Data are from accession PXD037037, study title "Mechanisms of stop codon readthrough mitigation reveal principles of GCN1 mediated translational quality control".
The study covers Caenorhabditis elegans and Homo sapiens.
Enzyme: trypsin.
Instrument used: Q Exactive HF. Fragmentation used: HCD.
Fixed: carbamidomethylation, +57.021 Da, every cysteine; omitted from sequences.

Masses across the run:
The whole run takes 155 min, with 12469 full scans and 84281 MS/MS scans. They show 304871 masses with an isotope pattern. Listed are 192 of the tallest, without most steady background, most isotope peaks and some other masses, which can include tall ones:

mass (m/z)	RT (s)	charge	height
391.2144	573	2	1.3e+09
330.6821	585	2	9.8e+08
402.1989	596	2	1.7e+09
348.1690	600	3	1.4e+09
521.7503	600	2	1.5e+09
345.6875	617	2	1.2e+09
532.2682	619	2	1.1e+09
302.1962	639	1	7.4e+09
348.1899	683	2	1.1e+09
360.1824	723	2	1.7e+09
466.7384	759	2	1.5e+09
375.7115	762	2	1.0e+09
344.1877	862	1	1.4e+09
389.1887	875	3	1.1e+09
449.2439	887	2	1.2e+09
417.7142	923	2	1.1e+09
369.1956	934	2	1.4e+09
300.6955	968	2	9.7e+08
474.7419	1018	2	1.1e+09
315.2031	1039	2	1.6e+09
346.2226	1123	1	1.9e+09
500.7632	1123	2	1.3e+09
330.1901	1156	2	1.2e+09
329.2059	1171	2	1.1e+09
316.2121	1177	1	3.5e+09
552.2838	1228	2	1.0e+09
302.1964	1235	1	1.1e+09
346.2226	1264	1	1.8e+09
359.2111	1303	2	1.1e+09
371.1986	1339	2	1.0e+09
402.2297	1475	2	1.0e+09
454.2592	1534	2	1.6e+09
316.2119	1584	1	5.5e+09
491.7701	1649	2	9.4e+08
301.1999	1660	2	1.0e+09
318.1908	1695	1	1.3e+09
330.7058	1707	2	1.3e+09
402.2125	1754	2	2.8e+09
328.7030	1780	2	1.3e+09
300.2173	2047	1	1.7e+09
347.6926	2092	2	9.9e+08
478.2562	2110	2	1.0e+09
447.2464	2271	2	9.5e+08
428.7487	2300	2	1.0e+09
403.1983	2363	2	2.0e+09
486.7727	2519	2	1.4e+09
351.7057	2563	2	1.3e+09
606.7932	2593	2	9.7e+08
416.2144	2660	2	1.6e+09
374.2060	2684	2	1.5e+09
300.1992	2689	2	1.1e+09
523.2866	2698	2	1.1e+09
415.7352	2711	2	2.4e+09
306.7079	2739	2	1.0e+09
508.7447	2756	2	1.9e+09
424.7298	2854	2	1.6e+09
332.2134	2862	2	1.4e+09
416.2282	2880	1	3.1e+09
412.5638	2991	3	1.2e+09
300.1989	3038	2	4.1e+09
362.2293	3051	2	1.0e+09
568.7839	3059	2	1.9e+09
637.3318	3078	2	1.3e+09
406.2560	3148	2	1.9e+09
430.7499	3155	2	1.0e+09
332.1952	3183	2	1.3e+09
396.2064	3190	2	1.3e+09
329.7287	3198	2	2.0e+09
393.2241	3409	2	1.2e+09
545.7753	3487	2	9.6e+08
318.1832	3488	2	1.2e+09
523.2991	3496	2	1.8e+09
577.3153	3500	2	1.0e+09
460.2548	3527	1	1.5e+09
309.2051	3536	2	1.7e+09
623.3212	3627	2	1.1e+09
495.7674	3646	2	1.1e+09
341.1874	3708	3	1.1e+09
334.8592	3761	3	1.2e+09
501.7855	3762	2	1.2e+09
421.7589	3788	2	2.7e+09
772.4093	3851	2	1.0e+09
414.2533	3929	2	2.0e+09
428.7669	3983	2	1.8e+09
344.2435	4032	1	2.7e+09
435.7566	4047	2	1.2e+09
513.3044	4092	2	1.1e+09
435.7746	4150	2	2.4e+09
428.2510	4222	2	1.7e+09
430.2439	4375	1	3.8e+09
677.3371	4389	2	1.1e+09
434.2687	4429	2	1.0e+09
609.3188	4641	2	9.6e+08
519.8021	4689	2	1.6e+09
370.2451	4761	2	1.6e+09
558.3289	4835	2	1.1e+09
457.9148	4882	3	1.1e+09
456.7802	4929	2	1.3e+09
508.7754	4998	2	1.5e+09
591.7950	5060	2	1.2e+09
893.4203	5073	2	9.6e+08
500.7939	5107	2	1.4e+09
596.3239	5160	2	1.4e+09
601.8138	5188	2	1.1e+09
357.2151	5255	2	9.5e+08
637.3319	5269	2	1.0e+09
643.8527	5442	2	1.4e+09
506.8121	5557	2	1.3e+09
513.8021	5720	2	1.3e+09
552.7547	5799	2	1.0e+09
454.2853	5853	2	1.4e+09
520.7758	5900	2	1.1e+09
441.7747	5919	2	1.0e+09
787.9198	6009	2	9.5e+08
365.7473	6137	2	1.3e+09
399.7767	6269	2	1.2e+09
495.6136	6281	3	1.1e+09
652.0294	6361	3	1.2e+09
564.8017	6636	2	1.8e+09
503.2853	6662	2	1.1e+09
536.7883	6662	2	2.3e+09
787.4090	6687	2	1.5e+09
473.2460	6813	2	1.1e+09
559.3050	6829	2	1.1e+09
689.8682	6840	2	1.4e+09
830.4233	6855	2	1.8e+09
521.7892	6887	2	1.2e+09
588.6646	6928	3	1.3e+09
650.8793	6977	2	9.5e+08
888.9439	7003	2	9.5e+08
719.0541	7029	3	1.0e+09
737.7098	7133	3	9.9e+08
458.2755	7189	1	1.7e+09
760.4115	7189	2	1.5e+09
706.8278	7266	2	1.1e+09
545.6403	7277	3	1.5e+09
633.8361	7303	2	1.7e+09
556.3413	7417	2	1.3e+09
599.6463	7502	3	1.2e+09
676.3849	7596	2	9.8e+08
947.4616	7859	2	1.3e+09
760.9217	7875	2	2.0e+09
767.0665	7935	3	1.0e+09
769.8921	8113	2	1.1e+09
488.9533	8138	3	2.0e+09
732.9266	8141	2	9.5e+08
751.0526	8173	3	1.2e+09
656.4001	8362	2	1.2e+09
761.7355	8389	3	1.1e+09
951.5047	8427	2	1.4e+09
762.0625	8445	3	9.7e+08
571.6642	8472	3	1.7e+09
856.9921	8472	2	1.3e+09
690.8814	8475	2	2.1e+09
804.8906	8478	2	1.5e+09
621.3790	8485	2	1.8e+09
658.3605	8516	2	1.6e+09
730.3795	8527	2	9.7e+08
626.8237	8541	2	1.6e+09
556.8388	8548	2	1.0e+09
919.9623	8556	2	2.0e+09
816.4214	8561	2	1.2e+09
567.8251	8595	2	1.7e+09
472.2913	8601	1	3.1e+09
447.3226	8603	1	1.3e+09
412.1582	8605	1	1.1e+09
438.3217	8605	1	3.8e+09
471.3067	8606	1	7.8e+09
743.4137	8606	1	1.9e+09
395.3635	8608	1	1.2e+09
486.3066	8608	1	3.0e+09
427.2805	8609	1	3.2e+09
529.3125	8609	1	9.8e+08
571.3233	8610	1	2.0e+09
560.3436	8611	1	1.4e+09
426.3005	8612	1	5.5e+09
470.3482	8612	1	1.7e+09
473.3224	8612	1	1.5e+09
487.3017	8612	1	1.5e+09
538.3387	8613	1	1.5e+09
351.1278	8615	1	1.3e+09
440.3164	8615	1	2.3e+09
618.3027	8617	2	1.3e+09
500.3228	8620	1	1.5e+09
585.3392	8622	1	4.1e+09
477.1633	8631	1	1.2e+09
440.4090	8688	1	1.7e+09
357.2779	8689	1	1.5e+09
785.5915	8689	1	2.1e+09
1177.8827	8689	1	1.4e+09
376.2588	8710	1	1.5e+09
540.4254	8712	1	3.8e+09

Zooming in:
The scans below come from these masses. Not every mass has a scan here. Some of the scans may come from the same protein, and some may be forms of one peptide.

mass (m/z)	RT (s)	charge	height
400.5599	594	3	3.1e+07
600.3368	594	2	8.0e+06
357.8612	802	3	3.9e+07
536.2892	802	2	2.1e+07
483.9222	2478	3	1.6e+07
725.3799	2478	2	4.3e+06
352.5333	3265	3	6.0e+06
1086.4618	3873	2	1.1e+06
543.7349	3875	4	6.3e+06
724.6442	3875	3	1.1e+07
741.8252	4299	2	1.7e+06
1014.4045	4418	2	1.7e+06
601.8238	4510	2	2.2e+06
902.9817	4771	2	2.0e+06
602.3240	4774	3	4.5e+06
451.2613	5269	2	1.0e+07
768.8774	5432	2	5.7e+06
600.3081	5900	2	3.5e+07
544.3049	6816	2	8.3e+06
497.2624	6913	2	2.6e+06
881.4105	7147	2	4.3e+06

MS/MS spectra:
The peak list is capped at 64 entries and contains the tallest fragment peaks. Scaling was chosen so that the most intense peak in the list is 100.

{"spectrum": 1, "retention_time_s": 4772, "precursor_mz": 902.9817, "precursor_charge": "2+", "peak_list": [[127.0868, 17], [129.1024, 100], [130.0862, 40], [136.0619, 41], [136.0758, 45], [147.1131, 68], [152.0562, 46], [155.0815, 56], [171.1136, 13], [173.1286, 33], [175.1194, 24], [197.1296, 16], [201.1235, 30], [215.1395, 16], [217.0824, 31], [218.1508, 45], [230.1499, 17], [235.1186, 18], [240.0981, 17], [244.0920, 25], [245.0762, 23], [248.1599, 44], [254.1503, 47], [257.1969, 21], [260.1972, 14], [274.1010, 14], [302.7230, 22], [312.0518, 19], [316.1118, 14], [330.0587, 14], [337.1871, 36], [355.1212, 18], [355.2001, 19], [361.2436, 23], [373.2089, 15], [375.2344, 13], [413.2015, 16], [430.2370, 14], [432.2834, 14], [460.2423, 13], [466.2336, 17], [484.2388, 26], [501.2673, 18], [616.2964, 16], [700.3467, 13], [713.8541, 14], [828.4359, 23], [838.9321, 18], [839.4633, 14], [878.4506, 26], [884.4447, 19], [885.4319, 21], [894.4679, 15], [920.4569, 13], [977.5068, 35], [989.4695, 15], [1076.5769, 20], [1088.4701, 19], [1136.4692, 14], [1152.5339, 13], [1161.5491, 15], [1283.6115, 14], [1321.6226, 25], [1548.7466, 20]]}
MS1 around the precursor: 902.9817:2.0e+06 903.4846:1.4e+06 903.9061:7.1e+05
Best match: KKEDDLVVDETTALTK
Assignment confidence: confident, 99%
Next best: none close
Explained peaks:
| m/z | ion |
|---|---|
| 129.1024 | y1-H2O |
| 130.0862 | y1-NH3 |
| 147.1131 | y1 |
| 230.1499 | y2-H2O |
| 248.1599 | y2 |
| 257.1969 | b2 |
| 361.2436 | y3 |
| 432.2834 | y4 |
| 484.2388 | b4-NH3 |
| 501.2673 | b4 |
| 616.2964 | b5 |
| 713.8541 | b13-H2O++ |
| 828.4359 | b7 |
| 838.9321 | y15++ |
| 878.4506 | y8 |
| 894.4679 | prec-NH3++ |
| 977.5068 | y9 |
| 1076.5769 | y10 |
| 1548.7466 | y14 |

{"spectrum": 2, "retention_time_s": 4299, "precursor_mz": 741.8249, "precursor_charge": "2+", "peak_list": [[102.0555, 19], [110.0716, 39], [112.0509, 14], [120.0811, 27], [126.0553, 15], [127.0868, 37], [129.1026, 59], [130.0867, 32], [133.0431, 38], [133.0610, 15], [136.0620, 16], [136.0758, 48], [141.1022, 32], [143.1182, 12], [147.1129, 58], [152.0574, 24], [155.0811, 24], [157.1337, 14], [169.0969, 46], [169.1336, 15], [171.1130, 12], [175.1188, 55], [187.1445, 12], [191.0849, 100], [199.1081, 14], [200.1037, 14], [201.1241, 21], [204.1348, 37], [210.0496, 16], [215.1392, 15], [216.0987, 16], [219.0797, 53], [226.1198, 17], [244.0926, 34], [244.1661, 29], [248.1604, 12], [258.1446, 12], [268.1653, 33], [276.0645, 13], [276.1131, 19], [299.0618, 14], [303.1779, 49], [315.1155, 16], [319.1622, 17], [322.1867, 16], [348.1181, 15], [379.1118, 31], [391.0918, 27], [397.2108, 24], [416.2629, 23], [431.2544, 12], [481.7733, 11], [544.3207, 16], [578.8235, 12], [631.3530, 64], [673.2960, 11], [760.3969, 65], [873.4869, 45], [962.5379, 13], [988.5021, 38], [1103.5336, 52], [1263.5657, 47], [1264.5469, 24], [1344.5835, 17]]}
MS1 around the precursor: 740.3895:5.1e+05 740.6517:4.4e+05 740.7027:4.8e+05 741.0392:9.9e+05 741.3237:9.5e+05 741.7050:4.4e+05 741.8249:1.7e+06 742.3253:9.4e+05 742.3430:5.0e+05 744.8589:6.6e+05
Best match: M[+15.9949]ACDDLESQLGAR via the M+1 peak
Assignment confidence: confident, 99%
Next best: none close
Explained peaks:
| m/z | ion |
|---|---|
| 102.0555 | immonium E |
| 133.0431 | immonium C(cam) |
| 155.0811 | b2-CH4SO |
| 175.1188 | y1 |
| 191.0849 | a2 |
| 219.0797 | b2 |
| 303.1779 | y3 |
| 379.1118 | b3 |
| 391.0918 | internal CDD |
| 416.2629 | y4 |
| 544.3207 | y5 |
| 631.3530 | y6 |
| 760.3969 | y7 |
| 873.4869 | y8 |
| 988.5021 | y9 |
| 1103.5336 | y10 |
| 1263.5657 | y11 |

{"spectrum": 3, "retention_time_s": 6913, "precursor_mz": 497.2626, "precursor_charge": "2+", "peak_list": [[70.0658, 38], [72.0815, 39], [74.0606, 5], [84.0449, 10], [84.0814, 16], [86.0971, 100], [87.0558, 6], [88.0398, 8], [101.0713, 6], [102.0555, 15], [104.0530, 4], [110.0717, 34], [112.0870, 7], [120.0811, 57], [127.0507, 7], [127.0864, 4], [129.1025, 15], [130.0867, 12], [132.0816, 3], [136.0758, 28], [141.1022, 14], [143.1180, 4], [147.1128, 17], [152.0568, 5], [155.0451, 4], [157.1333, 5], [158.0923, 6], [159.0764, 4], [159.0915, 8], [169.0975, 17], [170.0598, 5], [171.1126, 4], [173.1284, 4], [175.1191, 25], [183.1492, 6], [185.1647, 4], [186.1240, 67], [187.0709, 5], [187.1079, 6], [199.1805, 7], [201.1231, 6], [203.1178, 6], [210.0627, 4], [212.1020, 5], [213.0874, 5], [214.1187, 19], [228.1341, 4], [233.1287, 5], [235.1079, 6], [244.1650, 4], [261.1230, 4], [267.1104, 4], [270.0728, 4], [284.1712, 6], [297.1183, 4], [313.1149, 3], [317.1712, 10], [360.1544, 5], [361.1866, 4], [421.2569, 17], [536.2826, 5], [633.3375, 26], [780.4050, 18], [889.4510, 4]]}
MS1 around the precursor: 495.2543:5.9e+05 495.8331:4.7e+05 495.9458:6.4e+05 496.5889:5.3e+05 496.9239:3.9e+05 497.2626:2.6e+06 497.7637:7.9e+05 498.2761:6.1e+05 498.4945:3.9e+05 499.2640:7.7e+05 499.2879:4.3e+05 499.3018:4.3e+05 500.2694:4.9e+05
Best match: NVFPDFVR
Assignment confidence: confident, 98%
Next best: none close
Explained peaks:
| m/z | ion |
|---|---|
| 70.0658 | immonium P |
| 72.0815 | immonium V |
| 87.0558 | a1 |
| 88.0398 | immonium D |
| 112.0870 | immonium R-NH3 |
| 120.0811 | immonium F |
| 158.0923 | y1-NH3 |
| 175.1191 | y1 |
| 186.1240 | a2 |
| 213.0874 | internal PD |
| 214.1187 | b2 |
| 317.1712 | y5++ |
| 360.1544 | internal FPD |
| 361.1866 | b3 |
| 421.2569 | y3 |
| 536.2826 | y4 |
| 633.3375 | y5 |
| 780.4050 | y6 |

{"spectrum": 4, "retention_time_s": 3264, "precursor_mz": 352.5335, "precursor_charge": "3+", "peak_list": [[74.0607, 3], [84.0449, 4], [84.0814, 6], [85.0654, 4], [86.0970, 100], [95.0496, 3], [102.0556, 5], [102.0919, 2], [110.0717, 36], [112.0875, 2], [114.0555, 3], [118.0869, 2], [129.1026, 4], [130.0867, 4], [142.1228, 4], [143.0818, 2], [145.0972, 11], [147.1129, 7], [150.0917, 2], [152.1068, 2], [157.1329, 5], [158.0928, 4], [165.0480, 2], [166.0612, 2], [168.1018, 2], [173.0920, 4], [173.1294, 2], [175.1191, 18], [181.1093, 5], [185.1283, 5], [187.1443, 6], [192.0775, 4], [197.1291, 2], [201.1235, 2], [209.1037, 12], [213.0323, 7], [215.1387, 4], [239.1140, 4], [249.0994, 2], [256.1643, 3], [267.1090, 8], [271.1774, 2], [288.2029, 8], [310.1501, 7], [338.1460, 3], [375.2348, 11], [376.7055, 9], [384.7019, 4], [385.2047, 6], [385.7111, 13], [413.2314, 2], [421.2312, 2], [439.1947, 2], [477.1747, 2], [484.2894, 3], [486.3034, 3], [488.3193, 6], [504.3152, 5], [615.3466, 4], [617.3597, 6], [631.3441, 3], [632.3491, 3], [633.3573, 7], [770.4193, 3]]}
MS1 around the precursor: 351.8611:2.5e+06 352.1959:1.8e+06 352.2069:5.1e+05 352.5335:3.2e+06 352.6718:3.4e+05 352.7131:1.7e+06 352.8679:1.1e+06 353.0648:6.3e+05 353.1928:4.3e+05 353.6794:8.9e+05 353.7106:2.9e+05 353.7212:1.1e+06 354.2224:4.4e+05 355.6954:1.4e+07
Best match: LTAH[+15.9949]ELSLR
Assignment confidence: doubtful, 35%
Next best: none close
Explained peaks:
| m/z | ion |
|---|---|
| 74.0607 | immonium T |
| 84.0449 | immonium E-H2O |
| 86.0970 | immonium L/I |
| 102.0556 | immonium E |
| 110.0717 | immonium H |
| 112.0875 | immonium R-NH3 |
| 145.0972 | internal TA-CO |
| 158.0928 | y1-NH3 |
| 173.0920 | internal TA |
| 173.1294 | internal LS-CO |
| 175.1191 | y1 |
| 187.1443 | a2 |
| 197.1291 | b2-H2O |
| 201.1235 | internal LS |
| 215.1387 | b2 |
| 271.1774 | y2-NH3 |
| 288.2029 | y2 |
| 375.2348 | y3 |
| 376.7055 | y6-H2O++ |
| 384.7019 | b7++ |
| 385.7111 | y6++ |
| 421.2312 | y7++ |
| 488.3193 | y4 |
| 617.3597 | y5 |
| 770.4193 | y6 |

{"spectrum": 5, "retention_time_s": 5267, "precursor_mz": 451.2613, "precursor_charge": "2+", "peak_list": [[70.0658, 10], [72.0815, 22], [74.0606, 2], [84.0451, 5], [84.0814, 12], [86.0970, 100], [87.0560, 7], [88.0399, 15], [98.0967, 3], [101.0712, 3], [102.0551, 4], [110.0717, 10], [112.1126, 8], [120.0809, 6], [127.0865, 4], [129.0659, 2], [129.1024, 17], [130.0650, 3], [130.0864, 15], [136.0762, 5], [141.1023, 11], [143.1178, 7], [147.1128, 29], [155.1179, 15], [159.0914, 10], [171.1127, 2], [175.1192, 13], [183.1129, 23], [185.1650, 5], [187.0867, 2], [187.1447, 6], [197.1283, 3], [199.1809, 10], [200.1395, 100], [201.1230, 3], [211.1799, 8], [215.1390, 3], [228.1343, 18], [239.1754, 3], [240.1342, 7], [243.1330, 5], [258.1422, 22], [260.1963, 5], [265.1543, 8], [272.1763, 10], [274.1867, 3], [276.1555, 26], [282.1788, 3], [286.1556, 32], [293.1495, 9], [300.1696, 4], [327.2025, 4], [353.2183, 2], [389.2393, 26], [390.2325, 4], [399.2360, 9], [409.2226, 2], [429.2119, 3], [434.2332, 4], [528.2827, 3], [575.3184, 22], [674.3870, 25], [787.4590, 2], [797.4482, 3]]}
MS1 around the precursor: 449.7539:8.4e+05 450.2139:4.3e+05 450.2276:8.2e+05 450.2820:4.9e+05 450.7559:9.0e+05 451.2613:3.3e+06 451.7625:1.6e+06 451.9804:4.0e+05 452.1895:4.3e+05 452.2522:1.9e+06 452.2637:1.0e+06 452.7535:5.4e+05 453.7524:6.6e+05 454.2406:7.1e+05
Best match: NIVWIEK
Assignment confidence: confident, 99%
Next best: none close
Explained peaks:
| m/z | ion |
|---|---|
| 72.0815 | immonium V |
| 84.0451 | immonium E-H2O |
| 84.0814 | immonium K-NH3 |
| 86.0970 | immonium L/I |
| 87.0560 | a1 |
| 102.0551 | immonium E |
| 129.1024 | y1-H2O |
| 130.0864 | y1-NH3 |
| 147.1128 | y1 |
| 159.0914 | immonium W |
| 200.1395 | a2 |
| 215.1390 | internal IE-CO |
| 228.1343 | b2 |
| 243.1330 | internal IE |
| 258.1422 | y2-H2O |
| 272.1763 | internal WI-CO |
| 276.1555 | y2 |
| 286.1556 | internal VW |
| 300.1696 | internal WI |
| 327.2025 | b3 |
| 389.2393 | y3 |
| 399.2360 | internal IVW |
| 429.2119 | internal WIE |
| 528.2827 | internal VWIE |
| 575.3184 | y4 |
| 674.3870 | y5 |

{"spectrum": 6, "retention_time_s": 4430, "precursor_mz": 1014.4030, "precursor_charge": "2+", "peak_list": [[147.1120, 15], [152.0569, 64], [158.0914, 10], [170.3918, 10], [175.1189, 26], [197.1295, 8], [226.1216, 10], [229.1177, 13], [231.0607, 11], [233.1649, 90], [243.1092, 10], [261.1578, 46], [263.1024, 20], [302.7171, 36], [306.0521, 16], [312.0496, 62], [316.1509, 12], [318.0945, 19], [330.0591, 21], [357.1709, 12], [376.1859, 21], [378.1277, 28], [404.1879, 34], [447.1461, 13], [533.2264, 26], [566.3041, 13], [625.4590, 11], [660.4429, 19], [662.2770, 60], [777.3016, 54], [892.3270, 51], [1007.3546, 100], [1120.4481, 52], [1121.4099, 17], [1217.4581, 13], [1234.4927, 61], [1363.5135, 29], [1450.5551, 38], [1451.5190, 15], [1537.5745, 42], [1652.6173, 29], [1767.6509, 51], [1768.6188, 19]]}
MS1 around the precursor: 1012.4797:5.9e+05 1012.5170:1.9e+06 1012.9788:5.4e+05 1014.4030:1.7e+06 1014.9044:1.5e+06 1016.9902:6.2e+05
Best match: IFDDSSENLDDDEENRD
Assignment confidence: confident, 99%
Next best: none close
Explained peaks:
| m/z | ion |
|---|---|
| 229.1177 | internal LD |
| 231.0607 | internal DD |
| 233.1649 | a2 |
| 261.1578 | b2 |
| 263.1024 | internal FD |
| 318.0945 | internal DDS |
| 376.1859 | b3 |
| 378.1277 | internal FDD |
| 404.1879 | y3 |
| 533.2264 | y4 |
| 662.2770 | y5 |
| 777.3016 | y6 |
| 892.3270 | y7 |
| 1007.3546 | y8 |
| 1120.4481 | y9 |
| 1217.4581 | y10-NH3 |
| 1234.4927 | y10 |
| 1363.5135 | y11 |
| 1450.5551 | y12 |
| 1537.5745 | y13 |
| 1652.6173 | y14 |
| 1767.6509 | y15 |

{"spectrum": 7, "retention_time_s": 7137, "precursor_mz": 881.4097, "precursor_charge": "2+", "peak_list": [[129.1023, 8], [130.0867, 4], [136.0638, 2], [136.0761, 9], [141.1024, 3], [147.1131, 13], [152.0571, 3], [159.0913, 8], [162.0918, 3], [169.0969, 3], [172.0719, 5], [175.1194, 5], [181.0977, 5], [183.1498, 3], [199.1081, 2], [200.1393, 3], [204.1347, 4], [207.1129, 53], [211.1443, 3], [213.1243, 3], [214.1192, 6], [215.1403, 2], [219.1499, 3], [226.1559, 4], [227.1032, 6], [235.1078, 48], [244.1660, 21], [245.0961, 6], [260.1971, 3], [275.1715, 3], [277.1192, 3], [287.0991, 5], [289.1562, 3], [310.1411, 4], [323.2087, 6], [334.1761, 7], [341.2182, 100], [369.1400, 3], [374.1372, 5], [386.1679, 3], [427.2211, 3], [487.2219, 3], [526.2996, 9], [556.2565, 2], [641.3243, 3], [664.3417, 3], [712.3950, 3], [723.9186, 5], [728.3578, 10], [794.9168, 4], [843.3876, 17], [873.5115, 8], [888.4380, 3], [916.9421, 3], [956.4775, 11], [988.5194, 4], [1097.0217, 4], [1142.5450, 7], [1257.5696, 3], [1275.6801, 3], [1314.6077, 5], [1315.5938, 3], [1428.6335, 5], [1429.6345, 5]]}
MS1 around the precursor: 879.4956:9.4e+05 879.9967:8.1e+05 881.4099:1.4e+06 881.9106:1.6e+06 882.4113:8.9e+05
Best match: SFVNGDWLDSDGQPPK
Assignment confidence: confident, 99%
Next best: none close
Explained peaks:
| m/z | ion |
|---|---|
| 129.1023 | y1-H2O |
| 130.0867 | y1-NH3 |
| 147.1131 | y1 |
| 159.0913 | immonium W |
| 172.0719 | internal NG |
| 207.1129 | a2 |
| 214.1192 | internal VN |
| 226.1559 | y2-H2O |
| 235.1078 | b2 |
| 244.1660 | y2 |
| 287.0991 | internal NGD |
| 323.2087 | y3-H2O |
| 334.1761 | b3 |
| 341.2182 | y3 |
| 386.1679 | internal VNGD |
| 526.2996 | y5 |
| 641.3243 | y6 |
| 728.3578 | y7 |
| 843.3876 | y8 |
| 956.4775 | y9 |
| 1142.5450 | y10 |
| 1257.5696 | y11 |
| 1314.6077 | y12 |
| 1428.6335 | y13 |
| 1429.6345 | y13 isotope |

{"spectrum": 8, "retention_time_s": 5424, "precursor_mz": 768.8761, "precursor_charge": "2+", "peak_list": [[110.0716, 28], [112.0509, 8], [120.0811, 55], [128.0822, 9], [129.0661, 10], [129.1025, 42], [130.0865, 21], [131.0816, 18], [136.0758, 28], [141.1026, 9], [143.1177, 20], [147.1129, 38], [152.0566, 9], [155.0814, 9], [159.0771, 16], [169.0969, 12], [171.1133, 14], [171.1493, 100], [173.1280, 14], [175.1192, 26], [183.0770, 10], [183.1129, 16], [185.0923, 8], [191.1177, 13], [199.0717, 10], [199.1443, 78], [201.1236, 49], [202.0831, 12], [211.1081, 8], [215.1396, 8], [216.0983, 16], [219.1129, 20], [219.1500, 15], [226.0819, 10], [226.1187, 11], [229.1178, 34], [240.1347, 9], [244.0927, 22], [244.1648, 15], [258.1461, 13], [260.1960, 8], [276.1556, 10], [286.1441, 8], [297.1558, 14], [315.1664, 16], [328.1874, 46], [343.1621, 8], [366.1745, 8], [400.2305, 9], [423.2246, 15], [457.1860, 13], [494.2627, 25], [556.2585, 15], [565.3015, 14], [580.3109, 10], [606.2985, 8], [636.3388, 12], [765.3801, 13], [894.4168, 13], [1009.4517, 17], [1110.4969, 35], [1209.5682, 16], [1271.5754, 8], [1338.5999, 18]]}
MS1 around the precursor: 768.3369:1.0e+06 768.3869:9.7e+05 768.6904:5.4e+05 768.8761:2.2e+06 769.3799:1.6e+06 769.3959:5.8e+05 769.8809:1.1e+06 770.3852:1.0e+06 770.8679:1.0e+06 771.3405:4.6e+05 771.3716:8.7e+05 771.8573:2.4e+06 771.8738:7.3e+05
Best match: VVEVTDEEAAAFEK
Assignment confidence: confident, 99%
Next best: none close
Explained peaks:
| m/z | ion |
|---|---|
| 120.0811 | immonium F |
| 129.1025 | y1-H2O |
| 130.0865 | y1-NH3 |
| 147.1129 | y1 |
| 171.1493 | a2 |
| 173.1280 | internal VT-CO |
| 183.1129 | internal VT-H2O |
| 191.1177 | internal AF-CO |
| 199.1443 | b2 |
| 201.1236 | internal VT |
| 211.1081 | internal VE-H2O |
| 219.1129 | internal AF |
| 229.1178 | internal VE |
| 258.1461 | y2-H2O |
| 276.1556 | y2 |
| 328.1874 | b3 |
| 343.1621 | internal EAAA |
| 423.2246 | y3 |
| 494.2627 | y4 |
| 565.3015 | y5 |
| 636.3388 | y6 |
| 765.3801 | y7 |
| 894.4168 | y8 |
| 1009.4517 | y9 |
| 1110.4969 | y10 |
| 1209.5682 | y11 |
| 1338.5999 | y12 |

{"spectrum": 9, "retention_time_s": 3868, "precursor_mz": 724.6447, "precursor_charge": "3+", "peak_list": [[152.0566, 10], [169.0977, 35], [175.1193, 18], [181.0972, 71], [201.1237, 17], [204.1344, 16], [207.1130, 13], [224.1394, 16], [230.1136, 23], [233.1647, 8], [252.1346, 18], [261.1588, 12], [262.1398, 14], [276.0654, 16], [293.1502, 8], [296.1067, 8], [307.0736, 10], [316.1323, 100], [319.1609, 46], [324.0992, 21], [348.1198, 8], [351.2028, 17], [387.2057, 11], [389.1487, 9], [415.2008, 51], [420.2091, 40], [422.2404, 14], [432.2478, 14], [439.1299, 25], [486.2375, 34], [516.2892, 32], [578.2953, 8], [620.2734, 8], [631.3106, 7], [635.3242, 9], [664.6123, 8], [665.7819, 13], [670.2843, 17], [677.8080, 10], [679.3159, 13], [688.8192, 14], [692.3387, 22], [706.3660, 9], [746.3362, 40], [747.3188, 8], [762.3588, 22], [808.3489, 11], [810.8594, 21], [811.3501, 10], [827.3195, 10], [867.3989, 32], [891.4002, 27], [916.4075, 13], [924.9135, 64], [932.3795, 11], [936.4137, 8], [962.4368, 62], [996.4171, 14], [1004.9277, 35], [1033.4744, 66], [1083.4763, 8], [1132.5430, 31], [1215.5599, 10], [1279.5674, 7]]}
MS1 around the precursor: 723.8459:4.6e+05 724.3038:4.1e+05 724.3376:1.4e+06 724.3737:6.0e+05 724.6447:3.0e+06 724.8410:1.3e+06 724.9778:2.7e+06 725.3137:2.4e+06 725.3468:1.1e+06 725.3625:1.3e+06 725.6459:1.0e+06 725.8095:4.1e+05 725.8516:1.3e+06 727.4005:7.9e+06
Best match: YCDLEHRDFQECVTGDK
Assignment confidence: confident, 99%
Next best: none close
Explained peaks:
| m/z | ion |
|---|---|
| 262.1398 | y2 |
| 296.1067 | a2 |
| 319.1609 | y3 |
| 324.0992 | b2 |
| 389.1487 | internal CDL |
| 420.2091 | y4 |
| 439.1299 | b3 |
| 670.2843 | y16+++ |
| 677.8080 | y11++ |
| 679.3159 | y6 |
| 746.3362 | y12++ |
| 747.3188 | b11++ |
| 808.3489 | y7 |
| 810.8594 | y13++ |
| 827.3195 | b12++ |
| 867.3989 | y14++ |
| 916.4075 | y15-NH3++ |
| 924.9135 | y15++ |
| 936.4137 | y8 |
| 996.4171 | y16-NH3++ |
| 1004.9277 | y16++ |
| 1083.4763 | y9 |

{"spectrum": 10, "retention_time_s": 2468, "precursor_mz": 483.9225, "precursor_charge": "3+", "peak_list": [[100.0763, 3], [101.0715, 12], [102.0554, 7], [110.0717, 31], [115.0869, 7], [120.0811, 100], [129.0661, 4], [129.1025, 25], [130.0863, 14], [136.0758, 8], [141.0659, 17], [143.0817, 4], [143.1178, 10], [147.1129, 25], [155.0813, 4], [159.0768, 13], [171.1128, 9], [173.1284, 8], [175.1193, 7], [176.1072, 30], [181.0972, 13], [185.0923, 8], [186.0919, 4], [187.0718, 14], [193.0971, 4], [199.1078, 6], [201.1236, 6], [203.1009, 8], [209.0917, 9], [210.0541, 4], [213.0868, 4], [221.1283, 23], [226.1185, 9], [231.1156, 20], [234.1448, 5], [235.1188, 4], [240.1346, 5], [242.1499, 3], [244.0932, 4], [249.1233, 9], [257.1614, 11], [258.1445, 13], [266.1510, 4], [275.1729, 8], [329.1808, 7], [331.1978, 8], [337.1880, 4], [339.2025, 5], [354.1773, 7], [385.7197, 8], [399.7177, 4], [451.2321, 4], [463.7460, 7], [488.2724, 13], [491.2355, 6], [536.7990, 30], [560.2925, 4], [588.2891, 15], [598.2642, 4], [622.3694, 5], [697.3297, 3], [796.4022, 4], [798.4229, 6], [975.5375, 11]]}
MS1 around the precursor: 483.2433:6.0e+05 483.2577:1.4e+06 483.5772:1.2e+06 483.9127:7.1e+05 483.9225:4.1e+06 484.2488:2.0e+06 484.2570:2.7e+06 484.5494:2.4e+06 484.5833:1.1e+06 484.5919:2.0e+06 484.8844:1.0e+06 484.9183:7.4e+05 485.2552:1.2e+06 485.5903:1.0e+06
Best match: FTEPPQQHPLQK
Assignment confidence: confident, 99%
Next best: none close
Explained peaks:
| m/z | ion |
|---|---|
| 101.0715 | immonium Q |
| 102.0554 | immonium E |
| 110.0717 | immonium H |
| 120.0811 | immonium F |
| 129.1025 | y1-H2O |
| 130.0863 | y1-NH3 |
| 147.1129 | y1 |
| 221.1283 | a2 |
| 226.1185 | internal PQ |
| 231.1156 | b2-H2O |
| 235.1188 | internal HP |
| 242.1499 | internal LQ |
| 249.1233 | b2 |
| 257.1614 | y2-H2O |
| 258.1445 | y2-NH3 |
| 275.1729 | y2 |
| 339.2025 | internal PLQ |
| 354.1773 | internal PQQ |
| 451.2321 | internal PPQQ |
| 488.2724 | y8++ |
| 491.2355 | internal PQQH |
| 536.7990 | y9++ |
| 588.2891 | internal PPQQH |
| 622.3694 | y5 |
| 975.5375 | y8 |

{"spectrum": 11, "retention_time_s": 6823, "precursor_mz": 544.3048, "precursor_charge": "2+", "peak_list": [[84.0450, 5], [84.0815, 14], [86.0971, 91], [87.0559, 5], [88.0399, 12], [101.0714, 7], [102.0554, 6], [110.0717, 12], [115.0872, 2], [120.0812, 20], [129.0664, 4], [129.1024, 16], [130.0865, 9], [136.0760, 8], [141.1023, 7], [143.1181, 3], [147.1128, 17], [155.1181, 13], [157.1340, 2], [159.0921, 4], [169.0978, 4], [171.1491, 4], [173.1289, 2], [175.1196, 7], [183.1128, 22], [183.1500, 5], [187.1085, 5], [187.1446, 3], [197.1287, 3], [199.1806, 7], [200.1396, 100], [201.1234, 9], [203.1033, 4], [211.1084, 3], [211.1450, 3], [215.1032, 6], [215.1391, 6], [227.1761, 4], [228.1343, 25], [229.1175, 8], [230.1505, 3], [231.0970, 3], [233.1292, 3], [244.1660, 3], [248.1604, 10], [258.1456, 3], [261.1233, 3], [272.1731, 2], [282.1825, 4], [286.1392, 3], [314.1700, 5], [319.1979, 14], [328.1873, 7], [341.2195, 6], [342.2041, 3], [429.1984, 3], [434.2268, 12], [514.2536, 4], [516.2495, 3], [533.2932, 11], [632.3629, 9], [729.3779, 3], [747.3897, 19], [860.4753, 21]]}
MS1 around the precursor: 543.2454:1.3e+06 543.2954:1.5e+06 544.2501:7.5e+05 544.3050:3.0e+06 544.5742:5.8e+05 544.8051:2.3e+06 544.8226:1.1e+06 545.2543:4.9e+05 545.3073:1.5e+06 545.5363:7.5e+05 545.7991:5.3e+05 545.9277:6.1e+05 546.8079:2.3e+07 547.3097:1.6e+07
Best match: NLLDVVDATK
Assignment confidence: confident, 99%
Next best: none close
Explained peaks:
| m/z | ion |
|---|---|
| 84.0815 | immonium K-NH3 |
| 86.0971 | immonium L/I |
| 87.0559 | a1 |
| 88.0399 | immonium D |
| 129.1024 | y1-H2O |
| 130.0865 | y1-NH3 |
| 147.1128 | y1 |
| 187.1085 | internal DV-CO |
| 199.1806 | internal LL-CO |
| 200.1396 | a2 |
| 201.1234 | internal LD-CO |
| 211.1084 | b2-NH3 |
| 215.1032 | internal DV |
| 227.1761 | internal LL |
| 228.1343 | b2 |
| 229.1175 | internal LD |
| 230.1505 | y2-H2O |
| 248.1604 | y2 |
| 258.1456 | y5-H2O++ |
| 286.1392 | internal VDA |
| 314.1700 | internal DVV |
| 319.1979 | y3 |
| 328.1873 | internal LDV |
| 341.2195 | b3 |
| 342.2041 | internal LLD |
| 429.1984 | internal DVVD |
| 434.2268 | y4 |
| 533.2932 | y5 |
| 632.3629 | y6 |
| 729.3779 | y7-H2O |
| 747.3897 | y7 |
| 860.4753 | y8 |

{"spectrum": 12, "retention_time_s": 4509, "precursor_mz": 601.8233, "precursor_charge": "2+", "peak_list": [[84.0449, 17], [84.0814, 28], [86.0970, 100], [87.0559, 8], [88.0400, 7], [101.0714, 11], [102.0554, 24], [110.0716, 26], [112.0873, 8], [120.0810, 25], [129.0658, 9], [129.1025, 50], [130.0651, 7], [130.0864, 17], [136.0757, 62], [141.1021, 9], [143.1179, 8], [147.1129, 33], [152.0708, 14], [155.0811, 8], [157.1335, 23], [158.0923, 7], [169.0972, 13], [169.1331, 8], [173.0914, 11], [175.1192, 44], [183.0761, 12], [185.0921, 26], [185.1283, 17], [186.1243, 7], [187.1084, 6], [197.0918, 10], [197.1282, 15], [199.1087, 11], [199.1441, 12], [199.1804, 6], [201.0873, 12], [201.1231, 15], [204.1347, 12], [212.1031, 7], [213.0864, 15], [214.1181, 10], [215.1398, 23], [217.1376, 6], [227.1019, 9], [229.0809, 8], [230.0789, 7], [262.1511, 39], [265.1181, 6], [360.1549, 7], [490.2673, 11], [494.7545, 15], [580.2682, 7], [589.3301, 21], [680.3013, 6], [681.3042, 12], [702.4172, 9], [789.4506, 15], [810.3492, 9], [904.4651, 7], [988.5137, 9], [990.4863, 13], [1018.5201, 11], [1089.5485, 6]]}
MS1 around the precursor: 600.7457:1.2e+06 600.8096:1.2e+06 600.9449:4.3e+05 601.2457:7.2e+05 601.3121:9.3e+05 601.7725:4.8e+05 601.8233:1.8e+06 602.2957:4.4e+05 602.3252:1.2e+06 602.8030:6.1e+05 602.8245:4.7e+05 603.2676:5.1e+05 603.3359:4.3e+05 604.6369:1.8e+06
Best match: LANDSIVLDSR
Assignment confidence: confident, 99%
Next best: none close
Explained peaks:
| m/z | ion |
|---|---|
| 86.0970 | immonium L/I |
| 87.0559 | immonium N |
| 88.0400 | immonium D |
| 112.0873 | immonium R-NH3 |
| 157.1335 | a2 |
| 158.0923 | y1-NH3 |
| 175.1192 | y1 |
| 185.1283 | b2 |
| 262.1511 | y2 |
| 360.1549 | y3-NH3 |
| 490.2673 | y4 |
| 589.3301 | y5 |
| 702.4172 | y6 |
| 789.4506 | y7 |
| 904.4651 | y8 |
| 1018.5201 | y9 |
| 1089.5485 | y10 |

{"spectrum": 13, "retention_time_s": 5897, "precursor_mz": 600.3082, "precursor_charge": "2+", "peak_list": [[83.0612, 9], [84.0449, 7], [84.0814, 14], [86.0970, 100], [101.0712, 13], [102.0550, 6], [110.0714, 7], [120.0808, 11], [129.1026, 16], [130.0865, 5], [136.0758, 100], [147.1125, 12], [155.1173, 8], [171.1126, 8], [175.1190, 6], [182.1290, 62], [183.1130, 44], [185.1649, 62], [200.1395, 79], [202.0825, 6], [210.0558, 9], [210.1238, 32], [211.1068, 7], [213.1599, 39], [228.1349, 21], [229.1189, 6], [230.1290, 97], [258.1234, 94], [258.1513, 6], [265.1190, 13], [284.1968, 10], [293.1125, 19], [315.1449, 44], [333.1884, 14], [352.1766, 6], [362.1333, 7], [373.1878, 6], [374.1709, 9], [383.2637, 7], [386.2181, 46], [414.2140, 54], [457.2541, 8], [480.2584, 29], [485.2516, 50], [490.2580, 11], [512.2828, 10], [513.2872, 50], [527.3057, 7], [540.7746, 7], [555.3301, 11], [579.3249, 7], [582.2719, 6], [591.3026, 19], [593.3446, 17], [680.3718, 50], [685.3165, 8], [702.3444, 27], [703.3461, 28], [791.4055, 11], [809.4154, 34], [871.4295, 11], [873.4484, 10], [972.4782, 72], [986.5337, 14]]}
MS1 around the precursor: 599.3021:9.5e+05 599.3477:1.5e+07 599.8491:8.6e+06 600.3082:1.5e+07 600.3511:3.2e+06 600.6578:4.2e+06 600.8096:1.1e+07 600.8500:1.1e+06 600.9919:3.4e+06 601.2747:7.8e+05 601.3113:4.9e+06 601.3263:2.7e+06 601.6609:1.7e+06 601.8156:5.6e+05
Best match: QVYESLFGRT
Assignment confidence: confident, 99%
Next best: none close
Explained peaks:
| m/z | ion |
|---|---|
| 84.0449 | immonium E-H2O |
| 86.0970 | immonium L/I |
| 101.0712 | a1 |
| 102.0550 | y1-H2O |
| 120.0808 | immonium F |
| 136.0758 | immonium Y |
| 200.1395 | a2 |
| 210.1238 | b2-H2O |
| 211.1068 | b2-NH3 |
| 228.1349 | b2 |
| 265.1190 | internal YE-CO |
| 293.1125 | internal YE |
| 333.1884 | y3 |
| 373.1878 | b3-H2O |
| 374.1709 | b3-NH3 |
| 480.2584 | y4 |
| 540.7746 | b9++ |
| 591.3026 | prec-H2O++ |
| 593.3446 | y5 |
| 680.3718 | y6 |
| 702.3444 | b6-H2O |
| 791.4055 | y7-H2O |
| 809.4154 | y7 |
| 972.4782 | y8 |

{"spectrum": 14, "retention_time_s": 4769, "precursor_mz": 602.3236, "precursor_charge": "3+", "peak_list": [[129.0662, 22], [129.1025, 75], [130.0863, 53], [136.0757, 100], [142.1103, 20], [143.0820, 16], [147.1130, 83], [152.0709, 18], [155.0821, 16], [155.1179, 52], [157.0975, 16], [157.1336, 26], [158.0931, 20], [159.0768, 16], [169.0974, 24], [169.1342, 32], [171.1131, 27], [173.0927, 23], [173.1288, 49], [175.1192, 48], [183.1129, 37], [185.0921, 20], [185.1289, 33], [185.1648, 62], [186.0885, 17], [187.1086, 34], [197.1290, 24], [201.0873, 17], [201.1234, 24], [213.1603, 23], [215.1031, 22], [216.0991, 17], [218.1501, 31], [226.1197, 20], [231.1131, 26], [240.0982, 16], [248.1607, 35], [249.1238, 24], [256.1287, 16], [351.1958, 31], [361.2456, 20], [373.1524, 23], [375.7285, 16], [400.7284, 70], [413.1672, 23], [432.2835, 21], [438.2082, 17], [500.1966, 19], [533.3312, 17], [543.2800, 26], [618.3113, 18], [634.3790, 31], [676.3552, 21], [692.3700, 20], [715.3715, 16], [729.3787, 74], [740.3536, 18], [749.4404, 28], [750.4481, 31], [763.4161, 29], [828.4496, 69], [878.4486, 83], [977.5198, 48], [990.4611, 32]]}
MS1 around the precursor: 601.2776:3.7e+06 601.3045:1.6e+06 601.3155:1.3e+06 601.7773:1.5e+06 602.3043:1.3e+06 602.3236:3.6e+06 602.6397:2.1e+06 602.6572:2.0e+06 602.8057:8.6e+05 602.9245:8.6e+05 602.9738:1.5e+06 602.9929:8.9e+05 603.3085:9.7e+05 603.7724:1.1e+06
Same neutral mass as scan 1, in a different charge state and at about the same time. Recurring here: scan 1's b7, y1, y2, y3, y4, y8 and y9.
Best match: KKEDDLVVDETTALTK
Assignment confidence: confident, 99%
Next best: none close
Explained peaks:
| m/z | ion |
|---|---|
| 129.1025 | b2++ |
| 130.0863 | y1-NH3 |
| 147.1130 | y1 |
| 248.1607 | y2 |
| 361.2456 | y3 |
| 432.2835 | y4 |
| 533.3312 | y5 |
| 634.3790 | y6 |
| 729.3787 | b6 |
| 763.4161 | y7 |
| 828.4496 | b7 |
| 878.4486 | y8 |
| 977.5198 | y9 |

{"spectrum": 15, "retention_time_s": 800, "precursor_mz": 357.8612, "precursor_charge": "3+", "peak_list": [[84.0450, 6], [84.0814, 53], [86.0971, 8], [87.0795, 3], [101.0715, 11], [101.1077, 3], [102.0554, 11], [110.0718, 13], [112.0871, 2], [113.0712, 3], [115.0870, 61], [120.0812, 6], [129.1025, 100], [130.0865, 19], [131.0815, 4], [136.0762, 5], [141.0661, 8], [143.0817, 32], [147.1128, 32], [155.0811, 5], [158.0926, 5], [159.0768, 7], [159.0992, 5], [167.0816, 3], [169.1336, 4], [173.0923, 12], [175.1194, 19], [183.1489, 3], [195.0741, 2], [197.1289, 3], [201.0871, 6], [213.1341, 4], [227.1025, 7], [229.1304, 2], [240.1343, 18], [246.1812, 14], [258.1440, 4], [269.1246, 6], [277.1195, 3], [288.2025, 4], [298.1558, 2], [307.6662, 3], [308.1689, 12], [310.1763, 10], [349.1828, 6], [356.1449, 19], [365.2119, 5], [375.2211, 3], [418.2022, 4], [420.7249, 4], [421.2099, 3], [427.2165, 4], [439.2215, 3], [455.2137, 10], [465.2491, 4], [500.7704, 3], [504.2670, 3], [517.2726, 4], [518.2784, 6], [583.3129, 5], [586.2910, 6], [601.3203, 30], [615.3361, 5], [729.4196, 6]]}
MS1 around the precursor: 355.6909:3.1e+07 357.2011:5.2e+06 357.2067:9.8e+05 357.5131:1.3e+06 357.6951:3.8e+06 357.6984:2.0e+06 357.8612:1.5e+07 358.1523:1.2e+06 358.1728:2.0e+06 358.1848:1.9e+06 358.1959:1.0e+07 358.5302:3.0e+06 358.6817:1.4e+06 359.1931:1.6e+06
Best match: AAAEKPEEVK
Assignment confidence: confident, 99%
Next best: none close
Explained peaks:
| m/z | ion |
|---|---|
| 84.0450 | immonium E-H2O |
| 84.0814 | immonium K-NH3 |
| 101.1077 | immonium K |
| 102.0554 | immonium E |
| 115.0870 | a2 |
| 129.1025 | y1-H2O |
| 130.0865 | y1-NH3 |
| 143.0817 | b2 |
| 147.1128 | y1 |
| 246.1812 | y2 |
| 349.1828 | b7++ |
| 356.1449 | internal PEE |
| 365.2119 | y6++ |
| 375.2211 | y3 |
| 420.7249 | y7-H2O++ |
| 455.2137 | internal PEEV |
| 465.2491 | y8++ |
| 500.7704 | y9++ |
| 504.2670 | y4 |
| 583.3129 | y5-H2O |
| 601.3203 | y5 |
| 729.4196 | y6 |

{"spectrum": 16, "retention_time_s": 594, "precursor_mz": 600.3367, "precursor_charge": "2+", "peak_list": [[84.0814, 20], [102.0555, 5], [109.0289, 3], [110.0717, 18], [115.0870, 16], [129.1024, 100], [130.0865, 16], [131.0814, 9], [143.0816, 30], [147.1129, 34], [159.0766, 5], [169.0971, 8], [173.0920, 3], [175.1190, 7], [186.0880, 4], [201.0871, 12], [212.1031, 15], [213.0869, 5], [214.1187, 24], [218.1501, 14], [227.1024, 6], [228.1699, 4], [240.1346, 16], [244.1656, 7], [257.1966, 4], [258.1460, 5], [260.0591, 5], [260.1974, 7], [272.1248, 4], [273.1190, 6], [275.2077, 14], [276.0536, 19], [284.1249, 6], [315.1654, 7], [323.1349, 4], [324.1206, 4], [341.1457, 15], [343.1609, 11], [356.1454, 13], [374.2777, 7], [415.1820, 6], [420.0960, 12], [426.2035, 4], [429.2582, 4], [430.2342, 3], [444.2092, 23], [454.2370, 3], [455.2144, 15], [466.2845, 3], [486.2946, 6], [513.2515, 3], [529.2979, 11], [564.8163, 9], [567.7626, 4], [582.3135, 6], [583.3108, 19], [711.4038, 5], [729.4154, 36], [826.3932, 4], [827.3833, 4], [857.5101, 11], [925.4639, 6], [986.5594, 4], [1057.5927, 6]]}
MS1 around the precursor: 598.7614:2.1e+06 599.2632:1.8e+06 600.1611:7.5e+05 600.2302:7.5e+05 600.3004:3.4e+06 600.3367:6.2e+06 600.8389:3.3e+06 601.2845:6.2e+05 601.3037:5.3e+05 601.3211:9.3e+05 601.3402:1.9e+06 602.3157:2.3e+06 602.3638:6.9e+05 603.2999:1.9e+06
Relative to scan 15, the neutral mass is about 128.10 Da heavier. Recurring here: that scan's b2 and y1. Moved by the same mass, divided by the ion's charge: that scan's y2 to 374.2777 (y3 here), y5 to 729.4154 (y6 here), y6 to 857.5101 (y7 here), y6++ to 429.2582 (y7++ here), y8++ to 529.2979 (y9++ here).
Best match: AAAEKPEEVKK
Assignment confidence: confident, 99%
Next best: none close
Explained peaks:
| m/z | ion |
|---|---|
| 84.0814 | immonium K-NH3 |
| 102.0555 | immonium E |
| 115.0870 | a2 |
| 129.1024 | y1-H2O |
| 130.0865 | y1-NH3 |
| 143.0816 | b2 |
| 147.1129 | y1 |
| 214.1187 | b3 |
| 257.1966 | y2-H2O |
| 272.1248 | internal AAE |
| 275.2077 | y2 |
| 315.1654 | a4 |
| 343.1609 | b4 |
| 356.1454 | internal PEE |
| 374.2777 | y3 |
| 429.2582 | y7++ |
| 455.2144 | internal PEEV |
| 486.2946 | y4-NH3 |
| 529.2979 | y9++ |
| 564.8163 | y10++ |
| 583.3108 | internal PEEVK |
| 711.4038 | y6-H2O |
| 729.4154 | y6 |
| 826.3932 | b8 |
| 857.5101 | y7 |
| 925.4639 | b9 |
| 986.5594 | y8 |
| 1057.5927 | y9 |

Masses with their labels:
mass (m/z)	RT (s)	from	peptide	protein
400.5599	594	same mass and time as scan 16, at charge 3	AAAEKPEEVKK	mboa-6
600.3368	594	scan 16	AAAEKPEEVKK	mboa-6
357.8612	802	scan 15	AAAEKPEEVK	mboa-6
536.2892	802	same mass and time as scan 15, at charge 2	AAAEKPEEVK	mboa-6
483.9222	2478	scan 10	FTEPPQQHPLQK	mrpl-37
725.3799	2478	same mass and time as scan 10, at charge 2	FTEPPQQHPLQK	mrpl-37
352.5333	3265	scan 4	LTAH[+15.9949]ELSLR (only a guess)	rpl-35, if the peptide is right
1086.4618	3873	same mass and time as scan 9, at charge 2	YCDLEHRDFQECVTGDK	nduf-5
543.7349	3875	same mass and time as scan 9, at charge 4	YCDLEHRDFQECVTGDK	nduf-5
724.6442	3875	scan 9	YCDLEHRDFQECVTGDK	nduf-5
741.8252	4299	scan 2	M[+15.9949]ACDDLESQLGAR via the M+1 peak	C33C12.4
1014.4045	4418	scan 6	IFDDSSENLDDDEENRD	MRH domain-containing protein (Q09396)
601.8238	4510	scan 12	LANDSIVLDSR	ints-3
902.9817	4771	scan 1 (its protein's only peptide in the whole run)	KKEDDLVVDETTALTK	zipt-2.4 (rests on one peptide)
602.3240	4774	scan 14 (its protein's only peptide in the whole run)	KKEDDLVVDETTALTK	zipt-2.4 (rests on one peptide)
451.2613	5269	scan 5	NIVWIEK	mrpl-37
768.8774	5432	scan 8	VVEVTDEEAAAFEK	nud-1
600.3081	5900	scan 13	QVYESLFGRT	col-129
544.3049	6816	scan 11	NLLDVVDATK	MRH domain-containing protein (Q09396)
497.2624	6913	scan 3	NVFPDFVR	ints-3
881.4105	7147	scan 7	SFVNGDWLDSDGQPPK	mboa-6

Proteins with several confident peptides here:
- Scans 3 and 12: 2 peptides of SOSS complex subunit A homolog (ints-3, W6RQY9). These scans cover residues 29-39 and 481-488 of its 1052 residues.
- Scans 5 and 10: 2 peptides of Large ribosomal subunit protein mL37 (mrpl-37, O18199). These scans cover residues 78-89 and 385-391 of its 432 residues.
- Scans 6 and 11: 2 peptides of MRH domain-containing protein (CELE_F48E8.4, Q09396). These scans cover residues 867-876 and 889-905 of its 905 residues.
- Scans 7, 15 and 16: 3 peptides of Lysophospholipid acyltransferase 5 (mboa-6, O01925). These scans cover residues 186-201 and 461-471 of its 473 residues.